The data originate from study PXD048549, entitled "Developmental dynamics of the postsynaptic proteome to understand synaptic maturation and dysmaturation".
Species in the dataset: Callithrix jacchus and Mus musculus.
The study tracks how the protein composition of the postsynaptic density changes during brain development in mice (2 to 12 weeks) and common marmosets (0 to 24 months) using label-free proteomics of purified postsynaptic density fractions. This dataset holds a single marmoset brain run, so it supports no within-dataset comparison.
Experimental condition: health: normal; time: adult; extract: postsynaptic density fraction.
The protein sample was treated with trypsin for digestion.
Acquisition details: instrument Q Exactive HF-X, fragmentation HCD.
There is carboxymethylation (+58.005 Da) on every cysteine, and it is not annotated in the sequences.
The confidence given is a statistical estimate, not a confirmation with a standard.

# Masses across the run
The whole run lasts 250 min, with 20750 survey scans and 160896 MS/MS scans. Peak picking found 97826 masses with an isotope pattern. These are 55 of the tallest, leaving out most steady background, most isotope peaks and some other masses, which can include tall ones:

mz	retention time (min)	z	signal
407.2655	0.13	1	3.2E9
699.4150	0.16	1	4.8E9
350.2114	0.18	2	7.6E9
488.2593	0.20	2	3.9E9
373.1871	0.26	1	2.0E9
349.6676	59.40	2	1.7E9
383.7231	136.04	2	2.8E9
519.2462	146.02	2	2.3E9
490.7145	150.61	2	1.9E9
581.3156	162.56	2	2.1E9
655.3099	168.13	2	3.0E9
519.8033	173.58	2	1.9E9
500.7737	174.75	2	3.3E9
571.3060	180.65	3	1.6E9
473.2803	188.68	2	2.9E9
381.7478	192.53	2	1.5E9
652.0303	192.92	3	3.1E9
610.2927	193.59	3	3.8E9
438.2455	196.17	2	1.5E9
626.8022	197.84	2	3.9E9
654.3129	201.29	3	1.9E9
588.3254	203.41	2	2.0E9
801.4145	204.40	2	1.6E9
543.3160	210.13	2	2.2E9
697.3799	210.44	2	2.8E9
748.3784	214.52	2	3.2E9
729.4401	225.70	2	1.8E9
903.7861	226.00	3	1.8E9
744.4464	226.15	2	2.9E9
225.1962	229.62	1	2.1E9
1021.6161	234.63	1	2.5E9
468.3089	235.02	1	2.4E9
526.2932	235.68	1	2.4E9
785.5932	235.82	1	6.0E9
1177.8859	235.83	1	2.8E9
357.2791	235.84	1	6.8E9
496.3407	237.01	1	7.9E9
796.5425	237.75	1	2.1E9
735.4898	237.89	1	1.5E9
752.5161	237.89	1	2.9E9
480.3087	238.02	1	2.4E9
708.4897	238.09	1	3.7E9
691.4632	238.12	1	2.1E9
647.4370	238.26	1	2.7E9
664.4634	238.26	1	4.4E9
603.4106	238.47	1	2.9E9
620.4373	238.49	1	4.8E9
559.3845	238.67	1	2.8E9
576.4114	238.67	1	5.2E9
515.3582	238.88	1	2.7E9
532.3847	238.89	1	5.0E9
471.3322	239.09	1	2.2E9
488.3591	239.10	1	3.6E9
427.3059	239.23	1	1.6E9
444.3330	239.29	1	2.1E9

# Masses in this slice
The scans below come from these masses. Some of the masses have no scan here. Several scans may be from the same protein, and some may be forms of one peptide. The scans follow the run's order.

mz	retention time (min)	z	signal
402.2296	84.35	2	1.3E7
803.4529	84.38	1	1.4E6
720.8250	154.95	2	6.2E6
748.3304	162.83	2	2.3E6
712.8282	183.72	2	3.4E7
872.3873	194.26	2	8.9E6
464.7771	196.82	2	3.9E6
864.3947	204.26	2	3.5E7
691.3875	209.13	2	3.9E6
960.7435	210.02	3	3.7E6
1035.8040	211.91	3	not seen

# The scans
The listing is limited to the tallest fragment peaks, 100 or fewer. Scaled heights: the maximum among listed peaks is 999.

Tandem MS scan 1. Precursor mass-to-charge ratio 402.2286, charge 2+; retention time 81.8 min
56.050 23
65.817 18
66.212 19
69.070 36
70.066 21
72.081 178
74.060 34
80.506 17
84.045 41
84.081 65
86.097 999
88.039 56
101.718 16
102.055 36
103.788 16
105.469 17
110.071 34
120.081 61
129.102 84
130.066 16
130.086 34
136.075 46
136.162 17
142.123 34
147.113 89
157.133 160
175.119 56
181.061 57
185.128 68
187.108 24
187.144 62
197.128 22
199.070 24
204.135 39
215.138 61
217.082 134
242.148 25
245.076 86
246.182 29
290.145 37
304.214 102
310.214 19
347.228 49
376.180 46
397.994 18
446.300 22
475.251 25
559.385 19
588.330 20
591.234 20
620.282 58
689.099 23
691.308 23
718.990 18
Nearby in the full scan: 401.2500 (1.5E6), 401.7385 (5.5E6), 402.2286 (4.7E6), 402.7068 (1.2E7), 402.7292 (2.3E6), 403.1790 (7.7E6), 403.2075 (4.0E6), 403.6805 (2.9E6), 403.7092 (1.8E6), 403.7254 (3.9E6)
What it could be: {"DELVTVK": 0.98}
From: Dihydrolipoyllysine-residue succinyltransferase component of 2-oxoglutarate dehydrogenase complex, mitochondrial (DLST, U3FHE9)
Ions assigned: {"y1": 147.113, "y2": 246.182, "y3": 347.228, "y4": 446.300, "y5": 559.385, "b2": 245.076, "y1-H2O": 129.102, "y1-NH3": 130.086, "y4-NH3++": 215.138, "a1": 88.039, "a2": 217.082, "V immonium": 72.081, "T immonium": 74.060, "E-H2O immonium": 84.045, "K-NH3 immonium": 84.081, "L/I immonium": 86.097, "E immonium": 102.055}

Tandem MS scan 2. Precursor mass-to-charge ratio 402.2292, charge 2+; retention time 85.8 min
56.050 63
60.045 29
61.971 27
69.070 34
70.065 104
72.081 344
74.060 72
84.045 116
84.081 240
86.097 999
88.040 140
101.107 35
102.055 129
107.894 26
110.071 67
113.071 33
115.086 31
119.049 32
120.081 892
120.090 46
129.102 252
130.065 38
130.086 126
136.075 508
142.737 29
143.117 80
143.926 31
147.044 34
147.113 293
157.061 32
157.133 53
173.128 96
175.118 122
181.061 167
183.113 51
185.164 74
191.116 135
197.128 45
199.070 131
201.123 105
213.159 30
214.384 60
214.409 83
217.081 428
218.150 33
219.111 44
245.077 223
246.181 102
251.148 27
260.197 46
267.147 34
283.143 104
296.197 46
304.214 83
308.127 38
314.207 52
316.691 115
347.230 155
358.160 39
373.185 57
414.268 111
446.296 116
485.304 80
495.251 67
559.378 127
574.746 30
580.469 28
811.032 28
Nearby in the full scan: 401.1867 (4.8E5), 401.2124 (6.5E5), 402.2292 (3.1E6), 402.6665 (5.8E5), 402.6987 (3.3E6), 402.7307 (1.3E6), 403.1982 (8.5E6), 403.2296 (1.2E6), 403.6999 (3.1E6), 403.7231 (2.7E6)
The same precursor as scan 1, but 4 min later. Recurring here: scan 1's b2, y1, y2, y3, y4 and y5.
What it could be: {"DELVTVK": 0.98}
From: Dihydrolipoyllysine-residue succinyltransferase component of 2-oxoglutarate dehydrogenase complex, mitochondrial (DLST, U3FHE9)
Ions assigned: {"y1": 147.113, "y2": 246.181, "y3": 347.230, "y4": 446.296, "y5": 559.378, "b2": 245.077, "b3": 358.160, "y1-H2O": 129.102, "y1-NH3": 130.086, "a1": 88.040, "a2": 217.081, "LVT-H2O internal": 296.197, "LVT internal": 314.207, "V immonium": 72.081, "T immonium": 74.060, "E-H2O immonium": 84.045, "K-NH3 immonium": 84.081, "L/I immonium": 86.097, "K immonium": 101.107, "E immonium": 102.055}

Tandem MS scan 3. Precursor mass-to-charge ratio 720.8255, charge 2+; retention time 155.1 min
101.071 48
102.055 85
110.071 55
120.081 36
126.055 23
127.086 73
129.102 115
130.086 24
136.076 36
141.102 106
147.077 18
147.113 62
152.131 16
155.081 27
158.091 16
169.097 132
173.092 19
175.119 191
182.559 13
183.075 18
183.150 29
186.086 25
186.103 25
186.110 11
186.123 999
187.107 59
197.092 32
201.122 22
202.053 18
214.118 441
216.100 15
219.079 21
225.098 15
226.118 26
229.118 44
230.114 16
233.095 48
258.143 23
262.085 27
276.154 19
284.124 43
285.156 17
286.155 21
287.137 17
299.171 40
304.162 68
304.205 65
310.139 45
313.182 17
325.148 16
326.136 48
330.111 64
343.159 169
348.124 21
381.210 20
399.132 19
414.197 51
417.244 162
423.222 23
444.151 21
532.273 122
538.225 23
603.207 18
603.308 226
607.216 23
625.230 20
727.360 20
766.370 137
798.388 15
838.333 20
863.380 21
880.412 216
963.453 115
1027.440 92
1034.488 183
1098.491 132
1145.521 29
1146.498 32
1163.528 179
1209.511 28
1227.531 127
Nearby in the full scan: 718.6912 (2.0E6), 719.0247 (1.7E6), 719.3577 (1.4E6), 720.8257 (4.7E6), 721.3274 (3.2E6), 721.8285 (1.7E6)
What it could be: {"NVEAM(ox)NYADIER": 0.99}
From: Dihydrolipoyllysine-residue succinyltransferase component of 2-oxoglutarate dehydrogenase complex, mitochondrial (DLST, U3FHE9)
Ions assigned: {"y1": 175.119, "y2": 304.162, "y3": 417.244, "y4": 532.273, "y5": 603.308, "y6": 766.370, "y7": 880.412, "y8": 1027.440, "y9": 1098.491, "y10": 1227.531, "b2": 214.118, "b3": 343.159, "b4": 414.197, "b7": 838.333, "y1-NH3": 158.091, "y2-NH3": 287.137, "y7-NH3": 863.380, "y8-CH4SO": 963.453, "y9-CH4SO": 1034.488, "y10-CH4SO": 1163.528, "y10-H2O": 1209.511, "b2-NH3": 197.092, "b3-H2O": 325.148, "b3-NH3": 326.136, "a2": 186.123, "VE-CO internal": 201.122, "AM(ox) internal": 219.079, "VE internal": 229.118, "M(ox)N internal": 262.085, "E immonium": 102.055, "Y immonium": 136.076}

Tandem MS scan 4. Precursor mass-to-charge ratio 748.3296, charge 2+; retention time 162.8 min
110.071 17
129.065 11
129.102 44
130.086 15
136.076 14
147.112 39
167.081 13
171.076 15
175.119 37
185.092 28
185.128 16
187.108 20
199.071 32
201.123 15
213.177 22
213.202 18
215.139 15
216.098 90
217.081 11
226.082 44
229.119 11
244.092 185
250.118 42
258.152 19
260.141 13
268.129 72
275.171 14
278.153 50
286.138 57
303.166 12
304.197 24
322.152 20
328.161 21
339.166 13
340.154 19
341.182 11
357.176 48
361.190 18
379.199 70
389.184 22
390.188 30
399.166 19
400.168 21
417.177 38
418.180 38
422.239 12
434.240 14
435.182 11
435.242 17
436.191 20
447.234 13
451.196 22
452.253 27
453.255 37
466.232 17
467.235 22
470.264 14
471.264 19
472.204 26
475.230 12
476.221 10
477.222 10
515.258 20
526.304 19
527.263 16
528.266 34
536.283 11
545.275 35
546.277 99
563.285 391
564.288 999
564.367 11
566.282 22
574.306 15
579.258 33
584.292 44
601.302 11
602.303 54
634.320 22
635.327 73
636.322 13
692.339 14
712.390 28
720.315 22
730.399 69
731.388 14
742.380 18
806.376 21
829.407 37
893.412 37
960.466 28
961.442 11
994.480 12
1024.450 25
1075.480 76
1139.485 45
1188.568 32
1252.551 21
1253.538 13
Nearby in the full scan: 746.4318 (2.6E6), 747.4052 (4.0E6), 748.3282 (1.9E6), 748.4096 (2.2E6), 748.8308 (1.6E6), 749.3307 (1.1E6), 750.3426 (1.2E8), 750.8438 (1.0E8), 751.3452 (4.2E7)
What it could be: {"NEIDMSNIQEM(ox)R": 0.99}
From: Dihydrolipoyllysine-residue succinyltransferase component of 2-oxoglutarate dehydrogenase complex, mitochondrial (DLST, U3FHE9)
Ions assigned: {"y1": 175.119, "y2": 322.152, "y3": 451.196, "y4": 579.258, "y5": 692.339, "y6": 806.376, "y7": 893.412, "y8": 1024.450, "y9": 1139.485, "y10": 1252.551, "b2": 244.092, "b3": 357.176, "b4": 472.204, "y4-CH4SO": 515.258, "y6-CH4SO": 742.380, "y9-CH4SO": 1075.480, "y10-CH4SO": 1188.568, "b2-H2O": 226.082, "b3-H2O": 339.166, "b3-NH3": 340.154, "a2": 216.098}

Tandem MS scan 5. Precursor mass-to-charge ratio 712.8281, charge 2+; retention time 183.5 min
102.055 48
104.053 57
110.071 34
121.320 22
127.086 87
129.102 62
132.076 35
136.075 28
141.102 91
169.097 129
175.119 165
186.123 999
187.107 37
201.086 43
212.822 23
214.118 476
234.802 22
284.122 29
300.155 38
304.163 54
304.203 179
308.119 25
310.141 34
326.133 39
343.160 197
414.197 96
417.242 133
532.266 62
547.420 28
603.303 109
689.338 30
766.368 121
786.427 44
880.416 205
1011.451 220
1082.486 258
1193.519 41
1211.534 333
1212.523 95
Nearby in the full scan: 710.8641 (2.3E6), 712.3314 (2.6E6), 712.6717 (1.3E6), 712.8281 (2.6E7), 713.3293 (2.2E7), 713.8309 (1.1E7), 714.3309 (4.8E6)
Compared with scan 3, the neutral mass is about 15.99 Da lighter. The peaks in common include scan 3's b4, y1, y2, y3, y4, y5, y6 and y7. Shifted by that mass: that scan's y8 to 1011.451, y9 to 1082.486, y10 to 1211.534.
What it could be: {"NVEAMNYADIER": 0.99}
From: Dihydrolipoyllysine-residue succinyltransferase component of 2-oxoglutarate dehydrogenase complex, mitochondrial (DLST, U3FHE9)
Ions assigned: {"y1": 175.119, "y2": 304.163, "y3": 417.242, "y4": 532.266, "y5": 603.303, "y6": 766.368, "y7": 880.416, "y8": 1011.451, "y9": 1082.486, "y10": 1211.534, "b2": 214.118, "b3": 343.160, "b4": 414.197, "y10-H2O": 1193.519, "b3-NH3": 326.133, "a2": 186.123, "EA internal": 201.086, "VEA internal": 300.155, "E immonium": 102.055, "M immonium": 104.053, "Y immonium": 136.075}

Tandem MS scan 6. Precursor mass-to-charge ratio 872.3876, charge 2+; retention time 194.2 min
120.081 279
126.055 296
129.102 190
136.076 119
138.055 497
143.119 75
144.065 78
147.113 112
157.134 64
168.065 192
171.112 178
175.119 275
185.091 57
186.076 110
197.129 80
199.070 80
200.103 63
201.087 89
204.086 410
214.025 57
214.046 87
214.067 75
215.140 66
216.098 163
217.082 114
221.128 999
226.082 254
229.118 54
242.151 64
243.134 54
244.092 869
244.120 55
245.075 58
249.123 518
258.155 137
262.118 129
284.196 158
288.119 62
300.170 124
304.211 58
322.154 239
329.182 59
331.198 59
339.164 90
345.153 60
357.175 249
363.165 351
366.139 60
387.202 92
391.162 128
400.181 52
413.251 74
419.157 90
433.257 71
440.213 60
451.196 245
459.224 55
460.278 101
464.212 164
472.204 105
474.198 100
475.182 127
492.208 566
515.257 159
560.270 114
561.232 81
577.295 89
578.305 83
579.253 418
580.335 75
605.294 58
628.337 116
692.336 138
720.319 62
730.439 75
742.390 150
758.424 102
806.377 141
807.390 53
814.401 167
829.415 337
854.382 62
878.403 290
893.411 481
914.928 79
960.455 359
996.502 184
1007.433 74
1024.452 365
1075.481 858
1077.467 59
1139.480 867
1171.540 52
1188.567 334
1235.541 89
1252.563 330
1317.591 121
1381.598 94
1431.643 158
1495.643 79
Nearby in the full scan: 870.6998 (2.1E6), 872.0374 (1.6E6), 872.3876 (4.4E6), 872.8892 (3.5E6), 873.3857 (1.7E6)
Compared with scan 4, this peptide measures about 248.12 Da heavier. Recurring here: scan 4's y3, y4, y5, y6, y7, y8, y9 and y10. Shifted by that mass: scan 4's b2 to 492.208 (b4 here), b3 to 605.294 (b5 here), b4 to 720.319 (b6 here).
What it could be: {"TFNEIDMSNIQEM(ox)R": 0.99}
From: Dihydrolipoyllysine-residue succinyltransferase component of 2-oxoglutarate dehydrogenase complex, mitochondrial (DLST, U3FHE9)
Ions assigned: {"y1": 175.119, "y2": 322.154, "y3": 451.196, "y4": 579.253, "y5": 692.336, "y6": 806.377, "y7": 893.411, "y8": 1024.452, "y9": 1139.480, "y10": 1252.563, "y11": 1381.598, "y12": 1495.643, "b2": 249.123, "b3": 363.165, "b4": 492.208, "b5": 605.294, "b6": 720.319, "y2-CH4SO": 258.155, "y4-CH4SO": 515.257, "y5-CH4SO": 628.337, "y7-CH4SO": 829.415, "y8-CH4SO": 960.455, "y8-NH3": 1007.433, "y9-CH4SO": 1075.481, "y9-H2O++": 561.232, "y10-CH4SO": 1188.567, "y10-NH3": 1235.541, "y12-CH4SO": 1431.643, "b3-H2O": 345.153, "b4-H2O": 474.198, "b4-NH3": 475.182, "a2": 221.128, "a4": 464.212, "a5": 577.295, "NEI-H2O internal": 339.164, "NEI internal": 357.175, "FNE internal": 391.162, "NEID internal": 472.204, "F immonium": 120.081}

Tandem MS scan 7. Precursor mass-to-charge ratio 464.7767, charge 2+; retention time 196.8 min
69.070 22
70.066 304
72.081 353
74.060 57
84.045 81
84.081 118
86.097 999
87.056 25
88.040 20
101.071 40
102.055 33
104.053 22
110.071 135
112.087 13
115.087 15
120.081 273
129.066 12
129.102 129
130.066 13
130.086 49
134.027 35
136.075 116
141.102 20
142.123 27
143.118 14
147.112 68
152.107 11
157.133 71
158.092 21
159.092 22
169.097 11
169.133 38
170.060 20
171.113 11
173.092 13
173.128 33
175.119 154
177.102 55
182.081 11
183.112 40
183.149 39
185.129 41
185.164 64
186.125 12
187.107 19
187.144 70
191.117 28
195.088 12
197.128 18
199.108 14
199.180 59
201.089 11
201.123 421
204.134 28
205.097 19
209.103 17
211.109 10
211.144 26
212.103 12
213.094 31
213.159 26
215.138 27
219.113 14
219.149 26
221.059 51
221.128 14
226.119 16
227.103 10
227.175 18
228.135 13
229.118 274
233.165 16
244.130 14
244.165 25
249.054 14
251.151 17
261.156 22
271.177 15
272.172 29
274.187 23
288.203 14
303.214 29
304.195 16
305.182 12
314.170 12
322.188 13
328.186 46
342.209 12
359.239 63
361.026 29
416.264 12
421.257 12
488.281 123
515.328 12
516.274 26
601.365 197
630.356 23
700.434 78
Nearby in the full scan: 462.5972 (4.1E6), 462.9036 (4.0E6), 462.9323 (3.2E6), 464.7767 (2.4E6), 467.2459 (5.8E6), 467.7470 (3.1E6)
What it could be: {"DLVIEALR": 0.99}
From: Cortactin-binding protein 2 (CTTNBP2, Q2QLF8)
Ions assigned: {"y1": 175.119, "y2": 288.203, "y3": 359.239, "y4": 488.281, "y5": 601.365, "y6": 700.434, "b2": 229.118, "b3": 328.186, "y1-NH3": 158.092, "y2-NH3": 271.177, "y3-NH3": 342.209, "b2-H2O": 211.109, "a1": 88.040, "a2": 201.123, "AL-CO internal": 157.133, "AL internal": 185.129, "LV-CO internal": 185.164, "LV internal": 213.159, "IEA internal": 314.170, "V immonium": 72.081, "E-H2O immonium": 84.045, "L/I immonium": 86.097, "E immonium": 102.055, "R-NH3 immonium": 112.087}

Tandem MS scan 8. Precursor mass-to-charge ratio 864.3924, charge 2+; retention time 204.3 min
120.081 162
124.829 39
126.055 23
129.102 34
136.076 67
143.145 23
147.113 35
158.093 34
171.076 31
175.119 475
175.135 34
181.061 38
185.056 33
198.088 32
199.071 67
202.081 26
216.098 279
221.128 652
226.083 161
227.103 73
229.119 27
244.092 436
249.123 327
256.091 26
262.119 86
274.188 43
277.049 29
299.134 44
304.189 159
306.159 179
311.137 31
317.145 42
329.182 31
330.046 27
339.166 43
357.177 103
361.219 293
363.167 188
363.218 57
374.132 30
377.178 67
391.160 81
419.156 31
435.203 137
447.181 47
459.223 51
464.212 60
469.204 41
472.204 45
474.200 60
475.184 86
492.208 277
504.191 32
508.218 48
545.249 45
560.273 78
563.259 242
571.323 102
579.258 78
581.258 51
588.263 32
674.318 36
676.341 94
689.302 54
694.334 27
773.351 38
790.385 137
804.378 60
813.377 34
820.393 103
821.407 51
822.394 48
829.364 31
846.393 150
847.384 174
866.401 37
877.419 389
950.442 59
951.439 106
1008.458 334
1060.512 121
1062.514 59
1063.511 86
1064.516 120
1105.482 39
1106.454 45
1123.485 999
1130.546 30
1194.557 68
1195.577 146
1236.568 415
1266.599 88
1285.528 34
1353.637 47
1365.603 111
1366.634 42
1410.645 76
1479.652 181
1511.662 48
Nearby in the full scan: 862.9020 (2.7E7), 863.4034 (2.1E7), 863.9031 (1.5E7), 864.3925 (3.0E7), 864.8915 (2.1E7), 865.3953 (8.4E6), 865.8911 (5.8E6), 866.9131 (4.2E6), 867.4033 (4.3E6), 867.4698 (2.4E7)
Relative to scan 6, this peptide measures about 15.99 Da lighter. The peaks in common include scan 6's b2, b3, b4 and y1. Moved by the same mass: that scan's y2 to 306.159, y3 to 435.203, y4 to 563.259, y5 to 676.341, y6 to 790.385.
What it could be: {"TFNEIDMSNIQEMR": 0.99}
From: Dihydrolipoyllysine-residue succinyltransferase component of 2-oxoglutarate dehydrogenase complex, mitochondrial (DLST, U3FHE9)
Ions assigned: {"y1": 175.119, "y2": 306.159, "y3": 435.203, "y4": 563.259, "y5": 676.341, "y6": 790.385, "y7": 877.419, "y8": 1008.458, "y9": 1123.485, "y10": 1236.568, "y11": 1365.603, "y12": 1479.652, "b2": 249.123, "b3": 363.167, "b4": 492.208, "y1-NH3": 158.093, "y4-H2O": 545.249, "y9-H2O": 1105.482, "y9-NH3": 1106.454, "b4-H2O": 474.200, "b4-NH3": 475.184, "b5-NH3": 588.263, "a2": 221.128, "a4": 464.212, "SN internal": 202.081, "NE-CO internal": 216.098, "NE-H2O internal": 226.083, "ID internal": 229.119, "NE internal": 244.092, "FN internal": 262.119, "NEI-H2O internal": 339.166, "NEI internal": 357.177, "FNE internal": 391.160, "NEID internal": 472.204, "F immonium": 120.081}

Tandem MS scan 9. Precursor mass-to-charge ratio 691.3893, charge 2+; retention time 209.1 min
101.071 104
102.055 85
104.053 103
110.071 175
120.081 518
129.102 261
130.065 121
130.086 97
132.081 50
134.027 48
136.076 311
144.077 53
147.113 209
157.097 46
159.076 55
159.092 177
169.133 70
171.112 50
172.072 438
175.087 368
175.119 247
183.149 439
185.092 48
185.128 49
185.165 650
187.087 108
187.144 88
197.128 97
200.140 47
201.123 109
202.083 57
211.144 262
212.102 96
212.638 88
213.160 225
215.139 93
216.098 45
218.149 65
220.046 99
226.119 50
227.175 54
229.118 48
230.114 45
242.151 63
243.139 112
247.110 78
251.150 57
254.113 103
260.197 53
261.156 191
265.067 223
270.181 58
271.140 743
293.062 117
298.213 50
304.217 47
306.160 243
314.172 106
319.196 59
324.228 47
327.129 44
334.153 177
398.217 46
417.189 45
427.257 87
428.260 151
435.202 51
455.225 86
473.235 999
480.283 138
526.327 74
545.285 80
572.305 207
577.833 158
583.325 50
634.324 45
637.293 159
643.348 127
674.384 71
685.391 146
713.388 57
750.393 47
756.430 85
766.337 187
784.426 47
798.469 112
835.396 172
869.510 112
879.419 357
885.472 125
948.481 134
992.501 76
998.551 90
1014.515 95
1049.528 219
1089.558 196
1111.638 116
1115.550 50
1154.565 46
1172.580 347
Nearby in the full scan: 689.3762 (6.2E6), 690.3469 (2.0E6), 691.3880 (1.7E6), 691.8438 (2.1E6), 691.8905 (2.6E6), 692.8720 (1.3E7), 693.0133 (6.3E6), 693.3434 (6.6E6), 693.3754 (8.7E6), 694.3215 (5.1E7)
What it could be: {"NGVIEALLVPDGGK": 0.99}
From: Dihydrolipoyllysine-residue succinyltransferase component of 2-oxoglutarate dehydrogenase complex, mitochondrial (DLST, U3FHE9)
Ions assigned: {"y1": 147.113, "y3": 261.156, "y5": 473.235, "y6": 572.305, "y7": 685.391, "y8": 798.469, "y9": 869.510, "y10": 998.551, "y11": 1111.638, "b2": 172.072, "b3": 271.140, "y1-H2O": 129.102, "y1-NH3": 130.086, "y5-H2O": 455.225, "b3-NH3": 254.113, "a2": 144.077, "GVI internal": 270.181, "ALL internal": 298.213, "IEA internal": 314.172, "PDGG internal": 327.129, "IEAL internal": 427.257, "E immonium": 102.055}

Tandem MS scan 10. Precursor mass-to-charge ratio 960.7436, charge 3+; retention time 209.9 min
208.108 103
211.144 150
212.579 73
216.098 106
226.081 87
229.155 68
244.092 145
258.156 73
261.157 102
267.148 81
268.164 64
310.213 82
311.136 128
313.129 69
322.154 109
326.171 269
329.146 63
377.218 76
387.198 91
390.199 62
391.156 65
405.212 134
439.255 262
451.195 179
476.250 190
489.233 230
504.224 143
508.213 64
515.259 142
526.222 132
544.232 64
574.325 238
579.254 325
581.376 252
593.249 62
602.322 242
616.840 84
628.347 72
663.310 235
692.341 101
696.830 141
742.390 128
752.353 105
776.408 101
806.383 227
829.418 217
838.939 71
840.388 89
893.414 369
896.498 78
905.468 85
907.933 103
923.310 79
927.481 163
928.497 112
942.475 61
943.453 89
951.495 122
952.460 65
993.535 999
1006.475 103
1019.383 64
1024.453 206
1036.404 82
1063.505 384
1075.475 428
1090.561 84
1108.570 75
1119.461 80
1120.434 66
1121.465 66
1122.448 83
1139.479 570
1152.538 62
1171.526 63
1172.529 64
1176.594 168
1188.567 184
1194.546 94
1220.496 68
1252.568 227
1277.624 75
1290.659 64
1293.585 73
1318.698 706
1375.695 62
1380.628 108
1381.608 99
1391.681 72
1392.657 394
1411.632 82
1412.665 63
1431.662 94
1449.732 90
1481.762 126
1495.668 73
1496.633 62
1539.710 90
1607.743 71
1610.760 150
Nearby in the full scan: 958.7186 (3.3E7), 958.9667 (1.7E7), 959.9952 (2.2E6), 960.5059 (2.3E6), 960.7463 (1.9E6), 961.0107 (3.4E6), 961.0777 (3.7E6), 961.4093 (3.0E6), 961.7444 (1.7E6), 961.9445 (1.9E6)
Compared with scan 6, this peptide measures about 1136.45 Da heavier. Recurring here: scan 6's y4, y5, y6, y7, y8, y9, y10 and y11.
What it could be: {"EAQNTCAM(ox)LTTFNEIDMSNIQEM(ox)R": 0.99}
From: Dihydrolipoyllysine-residue succinyltransferase component of 2-oxoglutarate dehydrogenase complex, mitochondrial (DLST, U3FHE9)
Ions assigned: {"y2": 322.154, "y3": 451.195, "y4": 579.254, "y5": 692.341, "y6": 806.383, "y7": 893.414, "y8": 1024.453, "y9": 1139.479, "y10": 1252.568, "y11": 1381.608, "b3": 329.146, "b5": 544.232, "b9": 1036.404, "y2-CH4SO": 258.156, "y3-CH4SO": 387.198, "y4-CH4SO": 515.259, "y7-CH4SO": 829.418, "y9-CH4SO": 1075.475, "y9-H2O": 1121.465, "y9-NH3": 1122.448, "y10-CH4SO": 1188.567, "b3-H2O": 311.136, "b5-H2O": 526.222, "b9-NH3": 1019.383, "b10-NH3": 1120.434, "b11-H2O": 1220.496}

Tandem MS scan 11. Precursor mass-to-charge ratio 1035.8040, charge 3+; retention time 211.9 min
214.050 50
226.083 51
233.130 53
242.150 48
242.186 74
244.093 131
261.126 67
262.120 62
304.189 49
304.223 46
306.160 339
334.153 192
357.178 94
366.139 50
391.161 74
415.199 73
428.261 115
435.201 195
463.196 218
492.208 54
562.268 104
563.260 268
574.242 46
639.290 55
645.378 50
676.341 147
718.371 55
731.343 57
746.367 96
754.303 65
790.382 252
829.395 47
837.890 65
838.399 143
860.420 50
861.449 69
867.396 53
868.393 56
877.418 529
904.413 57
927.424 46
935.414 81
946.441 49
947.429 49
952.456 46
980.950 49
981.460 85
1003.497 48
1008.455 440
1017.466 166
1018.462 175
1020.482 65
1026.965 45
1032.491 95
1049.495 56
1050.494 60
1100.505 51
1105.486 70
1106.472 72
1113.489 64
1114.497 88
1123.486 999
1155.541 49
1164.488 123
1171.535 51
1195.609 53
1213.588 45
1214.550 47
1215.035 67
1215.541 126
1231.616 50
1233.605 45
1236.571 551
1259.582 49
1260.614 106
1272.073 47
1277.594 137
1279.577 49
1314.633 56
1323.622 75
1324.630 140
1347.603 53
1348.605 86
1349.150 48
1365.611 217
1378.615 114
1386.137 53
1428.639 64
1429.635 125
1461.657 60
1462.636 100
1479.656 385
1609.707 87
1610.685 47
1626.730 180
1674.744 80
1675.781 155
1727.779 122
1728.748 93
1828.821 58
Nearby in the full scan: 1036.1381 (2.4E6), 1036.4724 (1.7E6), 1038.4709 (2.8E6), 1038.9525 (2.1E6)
Relative to scan 8, the neutral mass is about 1377.62 Da heavier. Shared peaks include scan 8's y4, y5, y6, y7, y8, y9, y10 and y11. Shifted by that mass: scan 8's b2 to 1626.730 (b14 here).
What it could be: {"LKEAQNTCAM(ox)LTTFNEIDMSNIQEMR": 0.99}
From: Dihydrolipoyllysine-residue succinyltransferase component of 2-oxoglutarate dehydrogenase complex, mitochondrial (DLST, U3FHE9)
Ions assigned: {"y2": 306.160, "y3": 435.201, "y4": 563.260, "y5": 676.341, "y6": 790.382, "y7": 877.418, "y8": 1008.455, "y9": 1123.486, "y10": 1236.571, "y11": 1365.611, "y14": 1727.779, "y15": 1828.821, "b2": 242.186, "b8": 946.441, "b9": 1017.466, "b10": 1164.488, "b11": 1277.594, "b11++": 639.290, "b12": 1378.615, "b13": 1479.656, "b14": 1626.730, "b16++": 935.414, "b18++": 1049.495, "b21++": 1215.541, "b22++": 1272.073, "y9-H2O": 1105.486, "y9-NH3": 1106.472, "y11-H2O": 1347.603, "y11-NH3": 1348.605, "b10-CH4SO": 1100.505, "b10-NH3++": 574.242, "b11-CH4SO": 1213.588, "b11-H2O": 1259.582, "b12-CH4SO": 1314.633, "b13-H2O": 1461.657, "b13-NH3": 1462.636, "b13-H2O++": 731.343, "b14-NH3": 1609.707, "NE-H2O internal": 226.083, "M(ox)L-CO internal": 233.130, "IQ internal": 242.150, "NE internal": 244.093, "M(ox)L internal": 261.126, "FN internal": 262.120, "NEI internal": 357.178, "FNE internal": 391.161, "TFNE internal": 492.208, "b9 isotope": 1018.462}

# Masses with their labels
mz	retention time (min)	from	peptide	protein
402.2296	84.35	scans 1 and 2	DELVTVK	DLST
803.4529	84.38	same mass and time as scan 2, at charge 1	DELVTVK	DLST
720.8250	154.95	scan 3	NVEAM(ox)NYADIER	DLST
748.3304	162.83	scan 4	NEIDMSNIQEM(ox)R	DLST
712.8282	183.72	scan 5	NVEAMNYADIER	DLST
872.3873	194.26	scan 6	TFNEIDMSNIQEM(ox)R	DLST
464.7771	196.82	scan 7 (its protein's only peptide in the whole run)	DLVIEALR	CTTNBP2 (rests on one peptide)
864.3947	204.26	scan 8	TFNEIDMSNIQEMR	DLST
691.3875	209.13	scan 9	NGVIEALLVPDGGK	DLST
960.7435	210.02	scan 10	EAQNTCAM(ox)LTTFNEIDMSNIQEM(ox)R	DLST
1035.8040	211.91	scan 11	LKEAQNTCAM(ox)LTTFNEIDMSNIQEMR	DLST

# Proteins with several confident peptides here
- Scans 1, 2, 3, 4, 5, 6, 8, 9, 10 and 11: 7 peptides of Dihydrolipoyllysine-residue succinyltransferase component of 2-oxoglutarate dehydrogenase complex, mitochondrial (DLST, U3FHE9). These scans cover residues 69-75, 121-134, 241-266 and 337-348 of its 456 residues.